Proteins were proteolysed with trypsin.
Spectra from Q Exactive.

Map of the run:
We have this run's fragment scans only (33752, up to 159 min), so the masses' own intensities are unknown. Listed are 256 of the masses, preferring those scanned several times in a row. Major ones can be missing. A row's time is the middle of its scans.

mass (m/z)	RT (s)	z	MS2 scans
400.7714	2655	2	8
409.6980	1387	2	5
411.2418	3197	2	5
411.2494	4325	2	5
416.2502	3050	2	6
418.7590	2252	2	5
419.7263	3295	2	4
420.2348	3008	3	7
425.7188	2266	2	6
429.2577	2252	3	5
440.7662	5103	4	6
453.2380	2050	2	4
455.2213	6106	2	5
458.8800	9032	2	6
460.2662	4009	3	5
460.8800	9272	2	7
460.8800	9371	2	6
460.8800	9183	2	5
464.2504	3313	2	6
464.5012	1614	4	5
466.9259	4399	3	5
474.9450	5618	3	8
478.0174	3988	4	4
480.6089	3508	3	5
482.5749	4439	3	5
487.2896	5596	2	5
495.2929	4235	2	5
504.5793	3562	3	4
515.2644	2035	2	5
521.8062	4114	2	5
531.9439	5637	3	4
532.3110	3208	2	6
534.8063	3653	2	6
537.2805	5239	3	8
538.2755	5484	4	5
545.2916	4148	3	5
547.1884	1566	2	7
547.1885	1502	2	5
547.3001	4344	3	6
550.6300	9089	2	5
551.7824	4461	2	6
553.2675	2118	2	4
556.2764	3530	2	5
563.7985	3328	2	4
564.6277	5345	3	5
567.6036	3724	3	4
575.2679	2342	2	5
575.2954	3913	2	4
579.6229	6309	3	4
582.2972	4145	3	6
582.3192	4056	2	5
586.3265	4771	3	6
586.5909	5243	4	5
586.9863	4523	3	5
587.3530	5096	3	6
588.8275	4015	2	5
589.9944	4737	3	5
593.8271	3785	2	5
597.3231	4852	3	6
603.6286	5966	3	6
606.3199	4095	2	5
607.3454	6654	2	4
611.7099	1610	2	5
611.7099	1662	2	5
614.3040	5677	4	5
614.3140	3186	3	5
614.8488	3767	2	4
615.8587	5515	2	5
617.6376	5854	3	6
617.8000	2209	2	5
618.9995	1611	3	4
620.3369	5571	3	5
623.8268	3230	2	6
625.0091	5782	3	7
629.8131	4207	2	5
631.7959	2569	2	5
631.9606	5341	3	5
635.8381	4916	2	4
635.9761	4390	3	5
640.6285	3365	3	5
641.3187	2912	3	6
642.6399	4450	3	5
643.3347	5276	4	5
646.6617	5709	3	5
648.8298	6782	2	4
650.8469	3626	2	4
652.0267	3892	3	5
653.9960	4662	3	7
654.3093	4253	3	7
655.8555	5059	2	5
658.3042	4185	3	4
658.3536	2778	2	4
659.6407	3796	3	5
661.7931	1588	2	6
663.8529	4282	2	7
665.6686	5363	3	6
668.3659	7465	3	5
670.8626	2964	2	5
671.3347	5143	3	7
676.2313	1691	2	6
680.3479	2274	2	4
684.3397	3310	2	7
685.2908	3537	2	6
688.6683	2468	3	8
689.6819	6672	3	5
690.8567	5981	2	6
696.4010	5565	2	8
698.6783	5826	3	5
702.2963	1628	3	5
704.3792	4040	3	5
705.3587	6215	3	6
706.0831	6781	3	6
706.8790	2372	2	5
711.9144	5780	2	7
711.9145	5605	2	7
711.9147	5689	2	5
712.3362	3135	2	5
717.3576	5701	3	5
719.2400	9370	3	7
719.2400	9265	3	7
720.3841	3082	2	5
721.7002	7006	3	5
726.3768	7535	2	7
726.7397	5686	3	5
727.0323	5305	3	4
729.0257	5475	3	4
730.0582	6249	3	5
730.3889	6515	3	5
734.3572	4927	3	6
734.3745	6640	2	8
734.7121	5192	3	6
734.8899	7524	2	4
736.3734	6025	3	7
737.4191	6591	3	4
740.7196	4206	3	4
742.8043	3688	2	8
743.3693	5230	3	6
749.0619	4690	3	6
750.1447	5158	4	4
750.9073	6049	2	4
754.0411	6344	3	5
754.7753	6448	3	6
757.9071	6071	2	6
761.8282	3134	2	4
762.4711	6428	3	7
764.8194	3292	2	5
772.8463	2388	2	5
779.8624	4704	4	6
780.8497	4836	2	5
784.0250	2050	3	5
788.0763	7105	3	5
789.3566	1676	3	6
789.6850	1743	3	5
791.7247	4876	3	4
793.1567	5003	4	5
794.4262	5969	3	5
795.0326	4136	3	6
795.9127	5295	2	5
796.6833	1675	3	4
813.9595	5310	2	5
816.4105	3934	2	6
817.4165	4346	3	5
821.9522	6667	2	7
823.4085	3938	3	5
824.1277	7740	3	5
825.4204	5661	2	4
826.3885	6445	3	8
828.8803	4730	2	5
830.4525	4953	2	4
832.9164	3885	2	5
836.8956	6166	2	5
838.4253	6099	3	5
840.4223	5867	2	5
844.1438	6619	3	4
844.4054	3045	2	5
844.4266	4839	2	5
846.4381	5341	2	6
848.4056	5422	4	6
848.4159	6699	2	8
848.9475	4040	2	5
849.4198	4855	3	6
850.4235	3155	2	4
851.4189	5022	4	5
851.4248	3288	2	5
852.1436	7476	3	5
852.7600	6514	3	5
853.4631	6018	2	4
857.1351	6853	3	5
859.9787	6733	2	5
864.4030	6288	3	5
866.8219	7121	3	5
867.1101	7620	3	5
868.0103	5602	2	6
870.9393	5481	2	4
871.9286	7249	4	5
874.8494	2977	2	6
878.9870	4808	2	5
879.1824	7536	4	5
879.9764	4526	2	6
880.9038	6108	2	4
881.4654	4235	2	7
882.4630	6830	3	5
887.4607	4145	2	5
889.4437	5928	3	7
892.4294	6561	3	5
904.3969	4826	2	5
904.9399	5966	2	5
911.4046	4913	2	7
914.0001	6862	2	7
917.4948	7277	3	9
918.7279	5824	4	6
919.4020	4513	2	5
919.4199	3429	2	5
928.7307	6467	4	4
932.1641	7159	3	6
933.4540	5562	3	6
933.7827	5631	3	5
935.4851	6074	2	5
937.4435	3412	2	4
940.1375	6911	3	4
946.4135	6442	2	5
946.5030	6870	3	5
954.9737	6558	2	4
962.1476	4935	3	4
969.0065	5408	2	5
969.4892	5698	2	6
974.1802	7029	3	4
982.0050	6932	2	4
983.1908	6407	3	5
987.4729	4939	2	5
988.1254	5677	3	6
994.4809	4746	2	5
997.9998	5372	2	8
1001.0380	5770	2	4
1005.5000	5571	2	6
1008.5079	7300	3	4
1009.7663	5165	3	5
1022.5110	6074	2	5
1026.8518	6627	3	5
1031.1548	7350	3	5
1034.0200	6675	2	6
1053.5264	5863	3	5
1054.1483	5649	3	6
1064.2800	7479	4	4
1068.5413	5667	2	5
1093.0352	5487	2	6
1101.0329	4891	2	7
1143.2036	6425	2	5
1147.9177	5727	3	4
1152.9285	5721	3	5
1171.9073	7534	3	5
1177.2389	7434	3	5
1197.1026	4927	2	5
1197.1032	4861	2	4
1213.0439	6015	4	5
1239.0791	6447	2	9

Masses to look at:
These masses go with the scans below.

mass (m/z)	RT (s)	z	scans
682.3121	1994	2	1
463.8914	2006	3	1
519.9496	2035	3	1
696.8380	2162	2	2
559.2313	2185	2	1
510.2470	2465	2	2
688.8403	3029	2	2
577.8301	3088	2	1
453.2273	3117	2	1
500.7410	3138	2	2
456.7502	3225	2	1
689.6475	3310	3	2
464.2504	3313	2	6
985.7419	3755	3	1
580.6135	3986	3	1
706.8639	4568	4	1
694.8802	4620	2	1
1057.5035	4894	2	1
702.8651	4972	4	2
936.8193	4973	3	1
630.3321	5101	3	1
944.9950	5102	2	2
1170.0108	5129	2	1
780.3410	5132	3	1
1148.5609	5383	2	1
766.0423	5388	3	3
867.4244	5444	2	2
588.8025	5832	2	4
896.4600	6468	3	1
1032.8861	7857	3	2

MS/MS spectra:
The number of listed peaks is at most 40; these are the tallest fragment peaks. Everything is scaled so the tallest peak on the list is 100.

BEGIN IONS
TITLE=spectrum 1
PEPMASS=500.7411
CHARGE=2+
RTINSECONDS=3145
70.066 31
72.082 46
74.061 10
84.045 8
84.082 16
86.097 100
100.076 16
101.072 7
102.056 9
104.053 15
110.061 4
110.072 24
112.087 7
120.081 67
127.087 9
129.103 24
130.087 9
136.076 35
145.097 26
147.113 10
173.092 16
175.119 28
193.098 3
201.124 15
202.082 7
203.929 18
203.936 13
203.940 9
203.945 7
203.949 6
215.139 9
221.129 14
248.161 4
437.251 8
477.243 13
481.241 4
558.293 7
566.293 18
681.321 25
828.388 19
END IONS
Peak annotations: 175.119 -> y1+; 437.251 -> y3+; 566.293 -> y4+; 681.321 -> y5+; 828.388 -> y6+; 173.092 -> b2+; 145.097 -> a2+; 72.082 -> V immonium; 74.061 -> T immonium; 84.045 -> E-H2O immonium; 102.056 -> E immonium; 112.087 -> R-NH3 immonium; 120.081 -> F immonium; 136.076 -> Y immonium
Candidate peptides:
  ATFDEYVR (confidence 0.99)

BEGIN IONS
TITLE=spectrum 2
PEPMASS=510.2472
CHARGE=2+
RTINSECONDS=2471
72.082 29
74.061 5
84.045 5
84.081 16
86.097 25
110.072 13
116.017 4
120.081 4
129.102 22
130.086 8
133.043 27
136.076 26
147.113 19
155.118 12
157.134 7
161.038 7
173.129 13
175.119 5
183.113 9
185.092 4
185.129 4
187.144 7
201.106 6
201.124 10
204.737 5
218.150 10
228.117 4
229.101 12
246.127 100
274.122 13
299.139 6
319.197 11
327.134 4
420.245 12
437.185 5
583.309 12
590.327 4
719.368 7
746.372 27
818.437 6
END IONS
Peak annotations: 147.113 -> y1+; 218.150 -> y2+; 319.197 -> y3+; 420.245 -> y4+; 583.309 -> y5+; 746.372 -> y6+; 274.122 -> b2+; 437.185 -> b3+; 129.102 -> y1-H2O+; 130.086 -> y1-NH3+; 201.124 -> y2-NH3+; 133.043 -> a1+; 246.127 -> a2+; 299.139 -> internal-YY-CO; 327.134 -> internal-YY; 74.061 -> T immonium; 84.081 -> K-NH3 immonium; 86.097 -> L/I immonium; 136.076 -> Y immonium
Candidate peptides:
  C(cam)LYYTTAK (confidence 0.99)

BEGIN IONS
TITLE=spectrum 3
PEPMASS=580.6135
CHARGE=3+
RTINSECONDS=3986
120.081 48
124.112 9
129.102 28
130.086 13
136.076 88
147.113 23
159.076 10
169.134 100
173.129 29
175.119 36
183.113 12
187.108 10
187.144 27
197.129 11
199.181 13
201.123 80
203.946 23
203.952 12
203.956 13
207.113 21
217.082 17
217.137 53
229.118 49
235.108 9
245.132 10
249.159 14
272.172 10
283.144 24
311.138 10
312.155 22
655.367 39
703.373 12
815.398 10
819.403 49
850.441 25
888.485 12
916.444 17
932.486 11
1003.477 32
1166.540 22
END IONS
Peak annotations: nothing assigned
Candidate peptides: unassigned

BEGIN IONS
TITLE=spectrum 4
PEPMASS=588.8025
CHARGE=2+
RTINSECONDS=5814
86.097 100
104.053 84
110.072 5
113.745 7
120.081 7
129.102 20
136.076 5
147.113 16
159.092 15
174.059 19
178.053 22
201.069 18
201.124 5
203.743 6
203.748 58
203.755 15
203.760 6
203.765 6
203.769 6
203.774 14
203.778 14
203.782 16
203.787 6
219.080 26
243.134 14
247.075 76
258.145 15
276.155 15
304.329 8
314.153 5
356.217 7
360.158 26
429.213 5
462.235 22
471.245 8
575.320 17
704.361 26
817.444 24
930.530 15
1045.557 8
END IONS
Peak annotations: 147.113 -> y1+; 276.155 -> y2+; 462.235 -> y3+; 575.320 -> y4+; 704.361 -> y5+; 817.444 -> y6+; 930.530 -> y7+; 1045.557 -> y8+; 247.075 -> b2+; 360.158 -> b3+; 129.102 -> y1-H2O+; 258.145 -> y2-H2O+; 219.080 -> a2+; 243.134 -> internal-LE; 356.217 -> internal-LLE; 429.213 -> internal-ELW; 471.245 -> internal-DLLE; 86.097 -> L/I immonium; 104.053 -> M immonium; 159.092 -> W immonium
Candidate peptides:
  MDLLELWEK (confidence 0.99)

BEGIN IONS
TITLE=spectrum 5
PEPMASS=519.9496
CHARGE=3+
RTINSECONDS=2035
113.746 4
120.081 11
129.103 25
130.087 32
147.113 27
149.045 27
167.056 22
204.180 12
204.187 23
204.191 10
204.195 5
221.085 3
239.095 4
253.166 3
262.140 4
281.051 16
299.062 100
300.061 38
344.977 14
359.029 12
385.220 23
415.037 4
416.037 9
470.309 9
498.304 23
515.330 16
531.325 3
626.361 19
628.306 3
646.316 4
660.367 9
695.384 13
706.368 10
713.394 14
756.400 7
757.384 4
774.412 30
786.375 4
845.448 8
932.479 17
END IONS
Peak annotations: 147.113 -> y1+; 262.140 -> y2+; 531.325 -> y4+; 660.367 -> y5+; 774.412 -> y6+; 845.448 -> y7+; 932.479 -> y8+; 385.220 -> b3+; 498.304 -> b4+; 626.361 -> b5+; 713.394 -> b6+; 706.368 -> b12++; 129.103 -> y1-H2O+; 130.087 -> y1-NH3+; 756.400 -> y6-H2O+; 757.384 -> y6-NH3+; 253.166 -> b2-NH3+; 695.384 -> b6-H2O+; 470.309 -> a4+
Candidate peptides:
  IRDLQSANERLDK (confidence 0.99)

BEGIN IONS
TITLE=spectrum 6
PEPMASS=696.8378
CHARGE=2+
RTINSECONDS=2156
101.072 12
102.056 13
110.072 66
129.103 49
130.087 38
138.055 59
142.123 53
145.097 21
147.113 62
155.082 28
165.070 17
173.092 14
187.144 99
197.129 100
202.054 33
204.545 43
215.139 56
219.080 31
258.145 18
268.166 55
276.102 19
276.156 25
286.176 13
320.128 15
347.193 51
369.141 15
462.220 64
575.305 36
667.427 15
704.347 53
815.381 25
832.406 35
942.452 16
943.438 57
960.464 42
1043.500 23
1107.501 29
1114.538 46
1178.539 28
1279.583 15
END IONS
Peak annotations: 147.113 -> y1+; 276.156 -> y2+; 347.193 -> y3+; 462.220 -> y4+; 575.305 -> y5+; 704.347 -> y6+; 832.406 -> y7+; 960.464 -> y8+; 1107.501 -> y9+; 1178.539 -> y10+; 1279.583 -> y11+; 215.139 -> b2+; 286.176 -> b3+; 129.103 -> y1-H2O+; 130.087 -> y1-NH3+; 258.145 -> y2-H2O+; 815.381 -> y7-NH3+; 942.452 -> y8-H2O+; 943.438 -> y8-NH3+; 1043.500 -> y9-CH4SO+; 1114.538 -> y10-CH4SO+; 197.129 -> b2-H2O+; 268.166 -> b3-H2O+; 187.144 -> a2+; 145.097 -> internal-TA-CO; 155.082 -> internal-TA-H2O; 173.092 -> internal-TA; 219.080 -> internal-AM(ox); 276.102 -> internal-M(ox)Q; 320.128 -> internal-TAM(ox); 101.072 -> Q immonium; 102.056 -> E immonium
Candidate peptides:
  ITAM(ox)QQELDAEK (confidence 0.99)

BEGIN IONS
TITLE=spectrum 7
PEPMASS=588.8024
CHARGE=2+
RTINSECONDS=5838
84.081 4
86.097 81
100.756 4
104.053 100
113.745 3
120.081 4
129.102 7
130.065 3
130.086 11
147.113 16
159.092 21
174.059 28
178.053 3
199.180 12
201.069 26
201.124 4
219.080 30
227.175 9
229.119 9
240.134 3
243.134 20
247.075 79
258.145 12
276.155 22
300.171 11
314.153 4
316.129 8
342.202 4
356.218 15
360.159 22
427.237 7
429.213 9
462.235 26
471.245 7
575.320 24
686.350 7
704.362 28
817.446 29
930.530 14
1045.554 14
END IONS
Same precursor as scan 4 and at about the same time. The peaks in common include scan 4's y1+, y2+, y3+, y4+, y5+, y6+, y7+ and y8+.
Peak annotations: 147.113 -> y1+; 276.155 -> y2+; 462.235 -> y3+; 575.320 -> y4+; 704.362 -> y5+; 817.446 -> y6+; 930.530 -> y7+; 1045.554 -> y8+; 247.075 -> b2+; 360.159 -> b3+; 129.102 -> y1-H2O+; 130.086 -> y1-NH3+; 258.145 -> y2-H2O+; 686.350 -> y5-H2O+; 219.080 -> a2+; 199.180 -> internal-LL-CO; 201.124 -> internal-DL-CO; 227.175 -> internal-LL; 229.119 -> internal-DL; 243.134 -> internal-LE; 300.171 -> internal-LW; 316.129 -> internal-WE; 342.202 -> internal-DLL; 356.218 -> internal-LLE; 429.213 -> internal-ELW; 471.245 -> internal-DLLE; 84.081 -> K-NH3 immonium; 86.097 -> L/I immonium; 104.053 -> M immonium; 159.092 -> W immonium
Candidate peptides:
  MDLLELWEK (confidence 0.99)

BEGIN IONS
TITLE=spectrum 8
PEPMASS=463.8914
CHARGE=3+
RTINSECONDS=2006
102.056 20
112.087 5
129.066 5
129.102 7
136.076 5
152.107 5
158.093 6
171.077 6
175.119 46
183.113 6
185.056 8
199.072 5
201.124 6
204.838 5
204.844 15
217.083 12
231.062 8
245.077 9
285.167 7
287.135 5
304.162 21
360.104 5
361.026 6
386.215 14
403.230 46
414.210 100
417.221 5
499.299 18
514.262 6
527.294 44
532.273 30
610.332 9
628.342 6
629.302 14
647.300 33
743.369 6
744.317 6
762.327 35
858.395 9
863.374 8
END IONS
Peak annotations: nothing assigned
Candidate peptides: not identified

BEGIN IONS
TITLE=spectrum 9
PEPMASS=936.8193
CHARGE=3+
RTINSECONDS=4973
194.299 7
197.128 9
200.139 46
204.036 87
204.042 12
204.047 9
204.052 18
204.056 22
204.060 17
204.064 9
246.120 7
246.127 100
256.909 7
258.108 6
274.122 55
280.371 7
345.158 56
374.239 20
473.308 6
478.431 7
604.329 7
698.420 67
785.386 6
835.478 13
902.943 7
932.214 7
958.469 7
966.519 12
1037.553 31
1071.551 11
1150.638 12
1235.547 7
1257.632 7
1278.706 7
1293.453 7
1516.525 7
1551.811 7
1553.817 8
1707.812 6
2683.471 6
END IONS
Peak annotations: 374.239 -> y3+; 473.308 -> y4+; 698.420 -> y6+; 835.478 -> y7+; 966.519 -> y8+; 1037.553 -> y9+; 1150.638 -> y10+; 1278.706 -> y11+; 1551.811 -> y13+; 274.122 -> b2+; 345.158 -> b3+; 958.469 -> b9+; 1071.551 -> b10+; 1257.632 -> b11+; 246.127 -> a2+; 200.139 -> internal-AK
Candidate peptides:
  C(cam)IAKPTGTELWC(cam)IQLAMHPQVNLK (confidence 0.99)

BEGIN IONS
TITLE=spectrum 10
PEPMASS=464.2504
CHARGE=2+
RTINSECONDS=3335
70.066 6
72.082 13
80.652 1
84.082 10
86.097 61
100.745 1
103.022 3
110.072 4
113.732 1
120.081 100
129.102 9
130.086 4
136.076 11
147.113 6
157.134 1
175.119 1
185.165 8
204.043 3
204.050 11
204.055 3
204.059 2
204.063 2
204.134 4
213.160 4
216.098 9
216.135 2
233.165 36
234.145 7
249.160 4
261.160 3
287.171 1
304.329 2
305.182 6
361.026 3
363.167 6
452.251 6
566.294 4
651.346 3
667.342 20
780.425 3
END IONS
Peak annotations: 147.113 -> y1+; 234.145 -> y2+; 305.182 -> y3+; 452.251 -> y4+; 566.294 -> y5+; 667.342 -> y6+; 780.425 -> y7+; 261.160 -> b2+; 129.102 -> y1-H2O+; 130.086 -> y1-NH3+; 216.135 -> y2-H2O+; 287.171 -> y3-H2O+; 233.165 -> a2+; 216.098 -> internal-TN; 363.167 -> internal-TNF; 84.082 -> K-NH3 immonium; 86.097 -> L/I immonium; 120.081 -> F immonium
Candidate peptides:
  FLTNFASK (confidence 0.99)

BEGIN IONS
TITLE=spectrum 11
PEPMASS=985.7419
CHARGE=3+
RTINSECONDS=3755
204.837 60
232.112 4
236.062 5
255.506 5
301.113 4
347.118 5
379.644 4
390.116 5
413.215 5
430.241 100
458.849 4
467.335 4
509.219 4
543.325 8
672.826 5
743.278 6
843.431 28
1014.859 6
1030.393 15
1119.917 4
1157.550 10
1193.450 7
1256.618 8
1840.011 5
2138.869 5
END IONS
Peak annotations: 430.241 -> y4+; 543.325 -> y5+; 843.431 -> y8+; 1157.550 -> y11+; 1256.618 -> y12+; 743.278 -> b6+; 1030.393 -> b9+; 1193.450 -> b10+; 413.215 -> y4-NH3+; 301.113 -> internal-GNE; 347.118 -> internal-C(cam)W
Candidate peptides:
  STQC(cam)HEASEYC(cam)WC(cam)VDAQGNEIPGTR (confidence 0.90)

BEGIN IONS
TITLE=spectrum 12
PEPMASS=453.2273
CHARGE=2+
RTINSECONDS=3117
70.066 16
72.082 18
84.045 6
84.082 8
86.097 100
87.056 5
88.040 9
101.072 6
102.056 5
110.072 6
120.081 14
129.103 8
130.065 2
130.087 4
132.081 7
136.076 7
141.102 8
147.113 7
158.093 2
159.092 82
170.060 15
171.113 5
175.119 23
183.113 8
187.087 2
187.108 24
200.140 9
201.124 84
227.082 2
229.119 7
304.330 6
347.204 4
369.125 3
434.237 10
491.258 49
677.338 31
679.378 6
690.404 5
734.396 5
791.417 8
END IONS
Peak annotations: 175.119 -> y1+; 347.204 -> y3+; 434.237 -> y4+; 491.258 -> y5+; 677.338 -> y6+; 229.119 -> b2+; 158.093 -> y1-NH3+; 88.040 -> a1+; 201.124 -> a2+; 86.097 -> L/I immonium; 159.092 -> W immonium
Candidate peptides:
  DLWGSTAR (confidence 0.99)

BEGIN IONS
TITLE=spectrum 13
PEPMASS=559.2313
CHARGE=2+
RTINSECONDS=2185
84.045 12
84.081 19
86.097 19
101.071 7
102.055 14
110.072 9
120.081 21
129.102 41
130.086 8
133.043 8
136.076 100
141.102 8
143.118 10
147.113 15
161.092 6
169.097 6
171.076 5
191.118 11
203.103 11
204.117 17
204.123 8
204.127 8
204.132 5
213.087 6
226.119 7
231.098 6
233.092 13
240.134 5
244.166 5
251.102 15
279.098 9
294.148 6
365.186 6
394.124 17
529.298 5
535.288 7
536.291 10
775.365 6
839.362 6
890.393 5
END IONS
Peak annotations: 147.113 -> y1+; 294.148 -> y2+; 365.186 -> y3+; 839.362 -> y7+; 279.098 -> b2+; 394.124 -> b3+; 129.102 -> y1-H2O+; 130.086 -> y1-NH3+; 529.298 -> y5-CH4SO+; 775.365 -> y7-CH4SO+; 890.393 -> y8-CH4SO+; 251.102 -> a2+; 84.045 -> E-H2O immonium; 84.081 -> K-NH3 immonium; 102.055 -> E immonium; 136.076 -> Y immonium
Candidate peptides:
  YDDMVEAM(ox)K (confidence 0.99)

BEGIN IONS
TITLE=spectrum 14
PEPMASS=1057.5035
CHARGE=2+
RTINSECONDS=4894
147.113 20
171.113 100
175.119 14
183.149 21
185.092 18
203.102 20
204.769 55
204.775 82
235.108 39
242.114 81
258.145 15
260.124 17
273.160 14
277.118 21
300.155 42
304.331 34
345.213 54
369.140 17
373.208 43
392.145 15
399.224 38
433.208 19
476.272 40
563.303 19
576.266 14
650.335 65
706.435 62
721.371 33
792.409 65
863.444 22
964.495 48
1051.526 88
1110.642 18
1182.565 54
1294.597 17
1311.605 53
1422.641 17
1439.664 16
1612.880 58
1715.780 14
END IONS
Peak annotations: 147.113 -> y1+; 476.272 -> y4+; 563.303 -> y5+; 650.335 -> y6+; 721.371 -> y7+; 792.409 -> y8+; 863.444 -> y9+; 964.495 -> y10+; 1051.526 -> y11+; 1182.565 -> y12+; 1311.605 -> y13+; 1439.664 -> y14+; 1715.780 -> y16+; 171.113 -> b2+; 399.224 -> b4+; 258.145 -> y2-H2O+; 1422.641 -> y14-NH3+; 242.114 -> internal-STA-H2O; 260.124 -> internal-STA; 277.118 -> internal-FE; 300.155 -> internal-ALD; 392.145 -> internal-DFE
Candidate peptides:
  VALDFEQEMSTAAASSSLEK (confidence 0.99)

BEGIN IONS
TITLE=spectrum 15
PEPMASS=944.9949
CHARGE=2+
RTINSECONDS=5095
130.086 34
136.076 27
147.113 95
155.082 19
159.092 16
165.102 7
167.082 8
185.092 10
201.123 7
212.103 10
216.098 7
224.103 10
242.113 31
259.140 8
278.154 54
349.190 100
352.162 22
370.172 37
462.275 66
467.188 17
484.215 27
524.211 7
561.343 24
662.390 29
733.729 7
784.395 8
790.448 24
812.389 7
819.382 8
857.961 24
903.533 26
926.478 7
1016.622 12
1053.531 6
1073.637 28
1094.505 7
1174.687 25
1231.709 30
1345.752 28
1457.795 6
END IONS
Peak annotations: 147.113 -> y1+; 278.154 -> y2+; 349.190 -> y3+; 462.275 -> y4+; 561.343 -> y5+; 662.390 -> y6+; 790.448 -> y7+; 903.533 -> y8+; 1016.622 -> y9+; 1073.637 -> y10+; 1174.687 -> y11+; 1231.709 -> y12+; 1345.752 -> y13+; 857.961 -> y17++; 130.086 -> y1-NH3+; 155.082 -> internal-PG; 167.082 -> internal-SP-H2O; 185.092 -> internal-SP; 201.123 -> internal-TV; 216.098 -> internal-SQ; 224.103 -> internal-SPG-H2O; 242.113 -> internal-SPG; 370.172 -> internal-PGSQ; 484.215 -> internal-PGSQN
Candidate peptides:
  SSPGSQNGTGLLQTVIAMK (confidence 0.99)

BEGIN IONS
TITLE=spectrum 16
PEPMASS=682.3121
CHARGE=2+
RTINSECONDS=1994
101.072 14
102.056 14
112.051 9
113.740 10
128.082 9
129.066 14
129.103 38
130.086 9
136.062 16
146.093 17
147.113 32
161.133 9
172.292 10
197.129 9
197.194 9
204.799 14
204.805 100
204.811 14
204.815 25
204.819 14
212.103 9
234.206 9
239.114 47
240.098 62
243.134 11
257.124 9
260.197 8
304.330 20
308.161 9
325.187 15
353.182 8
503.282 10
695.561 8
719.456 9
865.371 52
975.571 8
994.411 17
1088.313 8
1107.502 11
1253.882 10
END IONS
Peak annotations: 147.113 -> y1+; 260.197 -> y2+; 503.282 -> y4+; 865.371 -> y7+; 994.411 -> y8+; 1107.502 -> y9+; 257.124 -> b2+; 129.103 -> y1-H2O+; 130.086 -> y1-NH3+; 239.114 -> b2-H2O+; 240.098 -> b2-NH3+; 353.182 -> b3-NH3+; 101.072 -> a1+; 102.056 -> E immonium
Candidate peptides:
  QQIESC(cam)DENIK (confidence 0.99)

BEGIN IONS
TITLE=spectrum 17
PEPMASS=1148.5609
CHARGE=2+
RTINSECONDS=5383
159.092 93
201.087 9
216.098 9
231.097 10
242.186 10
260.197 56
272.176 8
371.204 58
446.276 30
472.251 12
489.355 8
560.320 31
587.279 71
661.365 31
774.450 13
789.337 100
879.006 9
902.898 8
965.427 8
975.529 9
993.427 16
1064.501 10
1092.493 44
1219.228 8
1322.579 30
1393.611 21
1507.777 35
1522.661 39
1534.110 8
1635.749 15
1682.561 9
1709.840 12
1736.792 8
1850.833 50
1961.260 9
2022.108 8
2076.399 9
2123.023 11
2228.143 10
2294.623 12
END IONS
Peak annotations: 260.197 -> y2+; 446.276 -> y3+; 560.320 -> y4+; 661.365 -> y5+; 774.450 -> y6+; 1507.777 -> y13+; 1709.840 -> y15+; 371.204 -> b3+; 472.251 -> b4+; 587.279 -> b5+; 789.337 -> b7+; 993.427 -> b9+; 1092.493 -> b10+; 1322.579 -> b12+; 1393.611 -> b13+; 1522.661 -> b14+; 1635.749 -> b15+; 1736.792 -> b16+; 1850.833 -> b17+; 242.186 -> y2-H2O+; 965.427 -> a9+; 1064.501 -> a10+; 201.087 -> internal-EA; 216.098 -> internal-TN; 231.097 -> internal-TE; 159.092 -> W immonium
Candidate peptides:
  RVDTDSDGFVTEAELTNWIK (confidence 0.99)

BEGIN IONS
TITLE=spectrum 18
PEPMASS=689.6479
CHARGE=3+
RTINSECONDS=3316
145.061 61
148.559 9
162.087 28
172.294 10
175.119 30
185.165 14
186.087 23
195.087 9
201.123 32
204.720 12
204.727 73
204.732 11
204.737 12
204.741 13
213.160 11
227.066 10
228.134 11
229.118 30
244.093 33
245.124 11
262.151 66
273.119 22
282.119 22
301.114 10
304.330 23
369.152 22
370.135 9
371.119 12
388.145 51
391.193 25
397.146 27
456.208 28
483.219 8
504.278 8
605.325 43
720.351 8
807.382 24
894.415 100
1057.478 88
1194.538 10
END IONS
Peak annotations: 175.119 -> y1+; 262.151 -> y2+; 391.193 -> y3+; 504.278 -> y4+; 605.325 -> y5+; 720.351 -> y6+; 807.382 -> y7+; 894.415 -> y8+; 1057.478 -> y9+; 1194.538 -> y10+; 145.061 -> b2+; 273.119 -> b3+; 388.145 -> b4+; 370.135 -> b4-H2O+; 371.119 -> b4-NH3+; 483.219 -> b5-H2O+; 245.124 -> a3+; 186.087 -> internal-GQ; 195.087 -> internal-GH; 201.123 -> internal-DL-CO; 229.118 -> internal-DL; 244.093 -> internal-QD; 282.119 -> internal-SGH; 301.114 -> internal-GQD; 397.146 -> internal-DSGH
Candidate peptides:
  SGQDLLDSGHYSSDTIESR (confidence 0.99)

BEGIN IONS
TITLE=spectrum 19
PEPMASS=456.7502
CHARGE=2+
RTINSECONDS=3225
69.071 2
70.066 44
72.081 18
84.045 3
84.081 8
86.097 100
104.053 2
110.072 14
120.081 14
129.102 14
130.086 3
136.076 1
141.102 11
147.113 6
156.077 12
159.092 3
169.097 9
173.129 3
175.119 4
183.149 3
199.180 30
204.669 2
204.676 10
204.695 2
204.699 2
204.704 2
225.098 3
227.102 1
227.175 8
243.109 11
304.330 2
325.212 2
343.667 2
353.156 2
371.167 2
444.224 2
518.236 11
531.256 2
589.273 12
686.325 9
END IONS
Peak annotations: 156.077 -> y1+; 243.109 -> y2+; 371.167 -> y3+; 518.236 -> y4+; 589.273 -> y5+; 686.325 -> y6+; 343.667 -> y6++; 227.175 -> b2+; 225.098 -> y2-H2O+; 353.156 -> y3-H2O+; 199.180 -> a2+; 141.102 -> internal-PA-CO; 169.097 -> internal-PA; 444.224 -> internal-PAFQ; 531.256 -> internal-PAFQS; 70.066 -> P immonium; 84.045 -> Q-NH3 immonium; 86.097 -> L/I immonium; 110.072 -> H immonium; 120.081 -> F immonium
Candidate peptides:
  ILPAFQSH (confidence 0.99)

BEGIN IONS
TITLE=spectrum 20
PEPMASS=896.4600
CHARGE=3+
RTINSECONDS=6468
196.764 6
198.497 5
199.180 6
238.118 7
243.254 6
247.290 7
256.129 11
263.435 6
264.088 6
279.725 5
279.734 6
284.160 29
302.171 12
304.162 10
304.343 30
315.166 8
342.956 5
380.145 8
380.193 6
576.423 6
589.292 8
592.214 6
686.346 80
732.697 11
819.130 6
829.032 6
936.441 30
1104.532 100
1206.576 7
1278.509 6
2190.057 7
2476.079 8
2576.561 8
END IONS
Peak annotations: 304.162 -> y2+; 589.292 -> y5+; 686.346 -> y6+; 936.441 -> y8+; 1104.532 -> y10+; 302.171 -> b3+; 284.160 -> b3-H2O+; 238.118 -> internal-PAS-H2O; 256.129 -> internal-PAS; 315.166 -> internal-LNS
Candidate peptides:
  STLLNSLFLTDIYTPASYPGVEER with an M+1 precursor (confidence 0.90)

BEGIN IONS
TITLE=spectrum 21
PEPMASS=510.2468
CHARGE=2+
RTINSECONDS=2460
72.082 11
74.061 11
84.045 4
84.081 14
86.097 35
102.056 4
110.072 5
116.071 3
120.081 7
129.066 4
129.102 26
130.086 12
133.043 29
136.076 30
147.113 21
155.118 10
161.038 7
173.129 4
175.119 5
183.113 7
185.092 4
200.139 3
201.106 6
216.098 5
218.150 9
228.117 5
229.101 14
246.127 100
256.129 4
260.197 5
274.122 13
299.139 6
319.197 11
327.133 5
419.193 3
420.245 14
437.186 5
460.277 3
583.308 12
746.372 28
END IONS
Same precursor as scan 2 and at about the same time. Recurring here: scan 2's b2+, b3+, y1+, y2+, y3+, y4+, y5+ and y6+.
Peak annotations: 147.113 -> y1+; 218.150 -> y2+; 319.197 -> y3+; 420.245 -> y4+; 583.308 -> y5+; 746.372 -> y6+; 274.122 -> b2+; 437.186 -> b3+; 129.102 -> y1-H2O+; 130.086 -> y1-NH3+; 200.139 -> y2-H2O+; 133.043 -> a1+; 246.127 -> a2+; 299.139 -> internal-YY-CO; 327.133 -> internal-YY; 74.061 -> T immonium; 84.081 -> K-NH3 immonium; 86.097 -> L/I immonium; 136.076 -> Y immonium
Candidate peptides:
  C(cam)LYYTTAK (confidence 0.99)

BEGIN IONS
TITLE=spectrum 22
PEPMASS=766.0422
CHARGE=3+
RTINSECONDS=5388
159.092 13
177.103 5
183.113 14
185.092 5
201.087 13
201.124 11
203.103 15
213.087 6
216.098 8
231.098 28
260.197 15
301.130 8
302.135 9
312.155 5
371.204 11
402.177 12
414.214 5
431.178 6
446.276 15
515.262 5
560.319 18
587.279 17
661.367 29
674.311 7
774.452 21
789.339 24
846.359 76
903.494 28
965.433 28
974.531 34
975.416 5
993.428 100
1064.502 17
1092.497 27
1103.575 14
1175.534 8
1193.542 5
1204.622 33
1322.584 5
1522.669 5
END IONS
Same neutral mass as scan 17, at another charge and at about the same time. The peaks in common include scan 17's b10+, b12+, b14+, y2+, y3+, y4+, y5+ and y6+.
Peak annotations: 260.197 -> y2+; 446.276 -> y3+; 560.319 -> y4+; 661.367 -> y5+; 774.452 -> y6+; 903.494 -> y7+; 974.531 -> y8+; 1103.575 -> y9+; 1204.622 -> y10+; 371.204 -> b3+; 587.279 -> b5+; 674.311 -> b6+; 789.339 -> b7+; 846.359 -> b8+; 993.428 -> b9+; 1092.497 -> b10+; 1193.542 -> b11+; 1322.584 -> b12+; 1522.669 -> b14+; 177.103 -> b3-H2O++; 975.416 -> b9-H2O+; 1175.534 -> b11-H2O+; 965.433 -> a9+; 1064.502 -> a10+; 183.113 -> internal-VT-H2O; 201.087 -> internal-EA; 201.124 -> internal-VT; 203.103 -> internal-TE-CO; 213.087 -> internal-TE-H2O; 216.098 -> internal-TN; 231.098 -> internal-TE; 301.130 -> internal-NW; 302.135 -> internal-TEA; 402.177 -> internal-TNW; 414.214 -> internal-NWI; 431.178 -> internal-VDTD; 515.262 -> internal-LTNW; 159.092 -> W immonium
Candidate peptides:
  RVDTDSDGFVTEAELTNWIK (confidence 0.99)

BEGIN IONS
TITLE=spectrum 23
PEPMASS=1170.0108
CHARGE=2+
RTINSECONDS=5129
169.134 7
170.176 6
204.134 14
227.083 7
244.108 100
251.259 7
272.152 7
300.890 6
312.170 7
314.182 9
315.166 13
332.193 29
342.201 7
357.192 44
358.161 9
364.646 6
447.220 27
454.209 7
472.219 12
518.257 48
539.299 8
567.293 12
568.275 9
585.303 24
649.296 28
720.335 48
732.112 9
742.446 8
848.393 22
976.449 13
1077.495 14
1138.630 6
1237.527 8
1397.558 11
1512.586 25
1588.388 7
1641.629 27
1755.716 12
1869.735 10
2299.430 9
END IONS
Peak annotations: 204.134 -> y2+; 332.193 -> y3+; 447.220 -> y4+; 518.257 -> y5+; 649.296 -> y6+; 720.335 -> y7+; 848.393 -> y8+; 976.449 -> y10+; 1077.495 -> y11+; 1237.527 -> y12+; 1397.558 -> y13+; 1512.586 -> y14+; 1641.629 -> y15+; 1869.735 -> y17+; 244.108 -> b2+; 357.192 -> b3+; 585.303 -> b5+; 314.182 -> y3-H2O+; 315.166 -> y3-NH3+; 567.293 -> b5-H2O+; 342.201 -> internal-ILD; 358.161 -> internal-DIE
Candidate peptides:
  WGILDIEDC(cam)C(cam)TGAQAMADQGK (confidence 0.99)

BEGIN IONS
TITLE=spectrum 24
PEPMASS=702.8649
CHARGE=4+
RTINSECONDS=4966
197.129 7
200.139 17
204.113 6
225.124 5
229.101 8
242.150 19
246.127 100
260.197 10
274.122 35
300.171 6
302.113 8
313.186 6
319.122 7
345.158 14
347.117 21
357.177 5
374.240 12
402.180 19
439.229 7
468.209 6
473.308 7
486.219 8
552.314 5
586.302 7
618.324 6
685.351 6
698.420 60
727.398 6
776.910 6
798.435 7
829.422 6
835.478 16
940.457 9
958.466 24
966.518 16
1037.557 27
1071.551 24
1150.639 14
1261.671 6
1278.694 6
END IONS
The same neutral mass as scan 9, in a different charge state and at about the same time. Recurring here: scan 9's y3+, y4+, y6+, y7+, y8+, y9+, y10+ and y11+.
Peak annotations: 260.197 -> y2+; 374.240 -> y3+; 473.308 -> y4+; 698.420 -> y6+; 835.478 -> y7+; 966.518 -> y8+; 1037.557 -> y9+; 1150.639 -> y10+; 1278.694 -> y11+; 274.122 -> b2+; 345.158 -> b3+; 829.422 -> b8+; 958.466 -> b9+; 1071.551 -> b10+; 1261.671 -> y11-NH3+; 940.457 -> b9-H2O+; 246.127 -> a2+; 200.139 -> internal-AK; 242.150 -> internal-IQ; 300.171 -> internal-LW; 313.186 -> internal-QLA; 319.122 -> internal-WC(cam)-CO; 347.117 -> internal-WC(cam); 357.177 -> internal-PTGT; 402.180 -> internal-C(cam)IQ; 439.229 -> internal-PQVN; 486.219 -> internal-PTGTE; 552.314 -> internal-PQVNL
Candidate peptides:
  C(cam)IAKPTGTELWC(cam)IQLAMHPQVNLK (confidence 0.99)

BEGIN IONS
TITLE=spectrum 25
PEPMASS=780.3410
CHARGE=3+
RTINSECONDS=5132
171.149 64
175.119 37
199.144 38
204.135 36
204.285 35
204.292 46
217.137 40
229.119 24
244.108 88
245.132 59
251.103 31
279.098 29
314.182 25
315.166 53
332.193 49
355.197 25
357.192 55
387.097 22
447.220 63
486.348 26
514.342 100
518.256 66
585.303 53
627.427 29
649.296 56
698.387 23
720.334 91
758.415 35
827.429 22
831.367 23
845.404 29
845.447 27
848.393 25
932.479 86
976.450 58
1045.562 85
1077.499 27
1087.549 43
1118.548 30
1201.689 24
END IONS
The same neutral mass as scan 23, in a different charge state and at about the same time. Recurring here: that scan's y3+, y4+, y5+, y6+, y7+, y8+, y10+ and y11+.
Peak annotations: 204.135 -> y2+; 332.193 -> y3+; 447.220 -> y4+; 518.256 -> y5+; 649.296 -> y6+; 720.334 -> y7+; 848.393 -> y8+; 976.450 -> y10+; 1077.499 -> y11+; 244.108 -> b2+; 357.192 -> b3+; 585.303 -> b5+; 698.387 -> b6+; 827.429 -> b7+; 314.182 -> y3-H2O+; 315.166 -> y3-NH3+; 831.367 -> y8-NH3+; 229.119 -> internal-LD
Candidate peptides:
  WGILDIEDC(cam)C(cam)TGAQAMADQGK (confidence 0.99)

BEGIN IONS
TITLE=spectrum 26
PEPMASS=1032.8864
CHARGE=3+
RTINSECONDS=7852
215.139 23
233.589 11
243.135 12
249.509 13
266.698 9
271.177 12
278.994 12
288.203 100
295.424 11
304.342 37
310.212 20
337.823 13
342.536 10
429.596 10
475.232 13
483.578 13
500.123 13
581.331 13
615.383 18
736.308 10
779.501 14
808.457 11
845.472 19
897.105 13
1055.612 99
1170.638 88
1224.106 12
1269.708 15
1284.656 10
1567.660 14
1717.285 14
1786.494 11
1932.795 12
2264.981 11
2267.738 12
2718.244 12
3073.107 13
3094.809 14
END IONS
Peak annotations: 288.203 -> y2+; 615.383 -> y5+; 845.472 -> y7+; 1055.612 -> y9+; 1170.638 -> y10+; 1269.708 -> y11+; 243.135 -> b2+; 271.177 -> y2-NH3+; 215.139 -> a2+; 310.212 -> internal-IPV
Candidate peptides:
  EIPVISVVAIMGTTEESAVDPLTEVLN(deam)IR (confidence 0.90)

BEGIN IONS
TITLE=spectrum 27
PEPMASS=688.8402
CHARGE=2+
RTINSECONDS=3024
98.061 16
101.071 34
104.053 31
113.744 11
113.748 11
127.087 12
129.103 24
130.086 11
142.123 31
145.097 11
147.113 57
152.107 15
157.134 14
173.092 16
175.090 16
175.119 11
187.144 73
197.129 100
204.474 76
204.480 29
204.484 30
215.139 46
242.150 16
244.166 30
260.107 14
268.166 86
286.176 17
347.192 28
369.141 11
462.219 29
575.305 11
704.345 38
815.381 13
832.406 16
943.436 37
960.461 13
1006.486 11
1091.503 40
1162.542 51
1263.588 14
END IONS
Relative to scan 6, the neutral mass is about 16.00 Da lighter. Recurring here: scan 6's b3+, y1+, y3+, y4+, y5+, y6+, y7+ and y8+. Moved by the same mass: scan 6's y9+ to 1091.503, y10+ to 1162.542, y11+ to 1263.588.
Peak annotations: 147.113 -> y1+; 347.192 -> y3+; 462.219 -> y4+; 575.305 -> y5+; 704.345 -> y6+; 832.406 -> y7+; 960.461 -> y8+; 1091.503 -> y9+; 1162.542 -> y10+; 1263.588 -> y11+; 215.139 -> b2+; 286.176 -> b3+; 129.103 -> y1-H2O+; 130.086 -> y1-NH3+; 815.381 -> y7-NH3+; 943.436 -> y8-NH3+; 197.129 -> b2-H2O+; 268.166 -> b3-H2O+; 187.144 -> a2+; 145.097 -> internal-TA-CO; 173.092 -> internal-TA; 260.107 -> internal-MQ; 101.071 -> Q immonium; 104.053 -> M immonium
Candidate peptides:
  ITAMQQELDAEK (confidence 0.99)

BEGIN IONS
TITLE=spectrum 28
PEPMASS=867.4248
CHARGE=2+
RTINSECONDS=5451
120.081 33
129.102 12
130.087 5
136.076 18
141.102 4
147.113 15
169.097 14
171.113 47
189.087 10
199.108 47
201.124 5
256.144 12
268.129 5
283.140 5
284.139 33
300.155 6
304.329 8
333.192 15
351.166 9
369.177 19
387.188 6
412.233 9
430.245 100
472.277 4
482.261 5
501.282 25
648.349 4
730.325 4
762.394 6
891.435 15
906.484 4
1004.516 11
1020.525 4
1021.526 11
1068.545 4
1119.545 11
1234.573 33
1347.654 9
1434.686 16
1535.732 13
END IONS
Peak annotations: 147.113 -> y1+; 333.192 -> y2+; 430.245 -> y3+; 501.282 -> y4+; 648.349 -> y5+; 762.394 -> y6+; 891.435 -> y7+; 1004.516 -> y8+; 1119.545 -> y9+; 1234.573 -> y10+; 1347.654 -> y11+; 1434.686 -> y12+; 1535.732 -> y13+; 199.108 -> b2+; 300.155 -> b3+; 387.188 -> b4+; 730.325 -> b7+; 129.102 -> y1-H2O+; 130.087 -> y1-NH3+; 412.233 -> y3-H2O+; 369.177 -> b4-H2O+; 482.261 -> b5-H2O+; 171.113 -> a2+; 141.102 -> internal-AP-CO; 169.097 -> internal-AP; 189.087 -> internal-TS; 201.124 -> internal-SL; 256.144 -> internal-PW-CO; 284.139 -> internal-PW; 120.081 -> F immonium
Candidate peptides:
  TPTSLDDIENFAPWK (confidence 0.99)

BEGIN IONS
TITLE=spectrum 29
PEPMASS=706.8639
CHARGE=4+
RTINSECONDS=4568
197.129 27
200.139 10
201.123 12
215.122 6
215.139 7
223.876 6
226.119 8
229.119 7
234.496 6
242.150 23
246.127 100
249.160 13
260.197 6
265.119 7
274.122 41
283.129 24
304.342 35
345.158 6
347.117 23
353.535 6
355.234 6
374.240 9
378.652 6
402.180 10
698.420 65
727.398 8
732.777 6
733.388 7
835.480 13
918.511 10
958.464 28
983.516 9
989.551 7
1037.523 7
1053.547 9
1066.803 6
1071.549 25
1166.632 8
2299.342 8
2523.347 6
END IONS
Compared with scan 9, this peptide measures about 15.99 Da heavier. Shared peaks include scan 9's b2+, b3+, b9+, b10+, y3+, y6+ and y7+. Moved by the same mass: scan 9's y9+ to 1053.547, y10+ to 1166.632.
Peak annotations: 260.197 -> y2+; 374.240 -> y3+; 698.420 -> y6+; 835.480 -> y7+; 1053.547 -> y9+; 1166.632 -> y10+; 274.122 -> b2+; 345.158 -> b3+; 958.464 -> b9+; 1071.549 -> b10+; 918.511 -> y8-CH4SO+; 989.551 -> y9-CH4SO+; 246.127 -> a2+; 200.139 -> internal-AK; 226.119 -> internal-PQ; 242.150 -> internal-IQ; 347.117 -> internal-WC(cam); 355.234 -> internal-IQL; 402.180 -> internal-C(cam)IQ
Candidate peptides:
  C(cam)IAKPTGTELWC(cam)IQLAM(ox)HPQVNLK (confidence 0.90)

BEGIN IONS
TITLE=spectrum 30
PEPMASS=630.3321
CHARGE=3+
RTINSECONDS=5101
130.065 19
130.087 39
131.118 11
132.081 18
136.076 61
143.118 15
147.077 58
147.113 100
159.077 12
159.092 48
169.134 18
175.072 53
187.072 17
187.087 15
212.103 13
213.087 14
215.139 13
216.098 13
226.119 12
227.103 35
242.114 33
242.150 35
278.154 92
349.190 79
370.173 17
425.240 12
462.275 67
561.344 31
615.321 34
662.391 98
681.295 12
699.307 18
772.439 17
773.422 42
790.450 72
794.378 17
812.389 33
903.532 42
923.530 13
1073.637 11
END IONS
Same neutral mass as scan 15, in a different charge state and at about the same time. Shared peaks include scan 15's y2+, y3+, y4+, y5+, y6+, y7+, y8+ and y10+.
Peak annotations: 147.113 -> y1+; 278.154 -> y2+; 349.190 -> y3+; 462.275 -> y4+; 561.344 -> y5+; 662.391 -> y6+; 790.450 -> y7+; 903.532 -> y8+; 1073.637 -> y10+; 175.072 -> b2+; 130.087 -> y1-NH3+; 772.439 -> y7-H2O+; 773.422 -> y7-NH3+; 147.077 -> a2+; 159.077 -> internal-GT; 216.098 -> internal-SQ; 242.114 -> internal-SPG; 242.150 -> internal-LQ; 370.173 -> internal-PGSQ
Candidate peptides:
  SSPGSQNGTGLLQTVIAMK (confidence 0.99)

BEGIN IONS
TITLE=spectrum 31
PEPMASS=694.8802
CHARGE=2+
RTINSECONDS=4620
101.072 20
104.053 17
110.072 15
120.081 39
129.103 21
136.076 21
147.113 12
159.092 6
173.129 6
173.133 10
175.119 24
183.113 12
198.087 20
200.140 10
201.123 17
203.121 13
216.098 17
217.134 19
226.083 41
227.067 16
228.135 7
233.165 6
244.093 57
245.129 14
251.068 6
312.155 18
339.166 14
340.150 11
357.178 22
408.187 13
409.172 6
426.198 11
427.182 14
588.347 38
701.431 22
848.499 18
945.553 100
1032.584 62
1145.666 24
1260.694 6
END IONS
Peak annotations: 175.119 -> y1+; 588.347 -> y5+; 701.431 -> y6+; 848.499 -> y7+; 945.553 -> y8+; 1032.584 -> y9+; 1145.666 -> y10+; 1260.694 -> y11+; 244.093 -> b2+; 357.178 -> b3+; 226.083 -> b2-H2O+; 227.067 -> b2-NH3+; 339.166 -> b3-H2O+; 340.150 -> b3-NH3+; 426.198 -> b4-H2O+; 427.182 -> b4-NH3+; 101.072 -> a1+; 216.098 -> a2+; 173.129 -> internal-IS-CO; 183.113 -> internal-IS-H2O; 200.140 -> internal-QV-CO; 201.123 -> internal-IS; 217.134 -> internal-PF-CO; 228.135 -> internal-QV; 245.129 -> internal-PF; 120.081 -> F immonium
Candidate peptides:
  QDISPFISQVVR (confidence 0.99)

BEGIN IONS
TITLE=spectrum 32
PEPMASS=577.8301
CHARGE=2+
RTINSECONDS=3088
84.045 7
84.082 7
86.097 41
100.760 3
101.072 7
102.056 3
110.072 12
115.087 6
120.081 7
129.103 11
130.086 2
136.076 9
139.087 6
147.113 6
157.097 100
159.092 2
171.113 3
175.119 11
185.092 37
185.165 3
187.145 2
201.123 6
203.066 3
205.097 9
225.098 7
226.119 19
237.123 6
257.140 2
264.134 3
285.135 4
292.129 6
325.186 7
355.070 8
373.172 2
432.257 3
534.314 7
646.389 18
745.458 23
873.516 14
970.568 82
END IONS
Peak annotations: 175.119 -> y1+; 432.257 -> y4+; 646.389 -> y6+; 745.458 -> y7+; 873.516 -> y8+; 970.568 -> y9+; 534.314 -> y10++; 185.092 -> b2+; 264.134 -> b3-H2O+; 157.097 -> a2+; 201.123 -> internal-VT; 226.119 -> internal-PQ; 325.186 -> internal-PQV; 84.045 -> Q-NH3 immonium; 86.097 -> L/I immonium; 101.072 -> Q immonium
Candidate peptides:
  SPPQVTITGVR (confidence 0.99)

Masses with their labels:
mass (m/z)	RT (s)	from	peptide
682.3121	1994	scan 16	QQIESC(cam)DENIK
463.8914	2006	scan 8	unknown
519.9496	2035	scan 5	IRDLQSANERLDK
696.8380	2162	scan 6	ITAM(ox)QQELDAEK
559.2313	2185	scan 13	YDDMVEAM(ox)K
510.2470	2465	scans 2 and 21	C(cam)LYYTTAK
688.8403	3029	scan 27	ITAMQQELDAEK
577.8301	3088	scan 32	SPPQVTITGVR
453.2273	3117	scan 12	DLWGSTAR
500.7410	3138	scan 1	ATFDEYVR
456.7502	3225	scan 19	ILPAFQSH
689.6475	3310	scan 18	SGQDLLDSGHYSSDTIESR
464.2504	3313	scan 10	FLTNFASK
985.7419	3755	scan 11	STQC(cam)HEASEYC(cam)WC(cam)VDAQGNEIPGTR
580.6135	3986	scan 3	unknown
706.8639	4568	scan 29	C(cam)IAKPTGTELWC(cam)IQLAM(ox)HPQVNLK
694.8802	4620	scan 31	QDISPFISQVVR
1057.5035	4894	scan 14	VALDFEQEMSTAAASSSLEK
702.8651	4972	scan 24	C(cam)IAKPTGTELWC(cam)IQLAMHPQVNLK
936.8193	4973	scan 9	C(cam)IAKPTGTELWC(cam)IQLAMHPQVNLK
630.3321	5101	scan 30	SSPGSQNGTGLLQTVIAMK
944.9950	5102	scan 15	SSPGSQNGTGLLQTVIAMK
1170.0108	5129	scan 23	WGILDIEDC(cam)C(cam)TGAQAMADQGK
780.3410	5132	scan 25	WGILDIEDC(cam)C(cam)TGAQAMADQGK
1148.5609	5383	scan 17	RVDTDSDGFVTEAELTNWIK
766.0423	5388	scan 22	RVDTDSDGFVTEAELTNWIK
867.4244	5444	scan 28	TPTSLDDIENFAPWK
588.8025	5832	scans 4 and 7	MDLLELWEK
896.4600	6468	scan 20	STLLNSLFLTDIYTPASYPGVEER with an M+1 precursor
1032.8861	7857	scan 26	EIPVISVVAIMGTTEESAVDPLTEVLN(deam)IR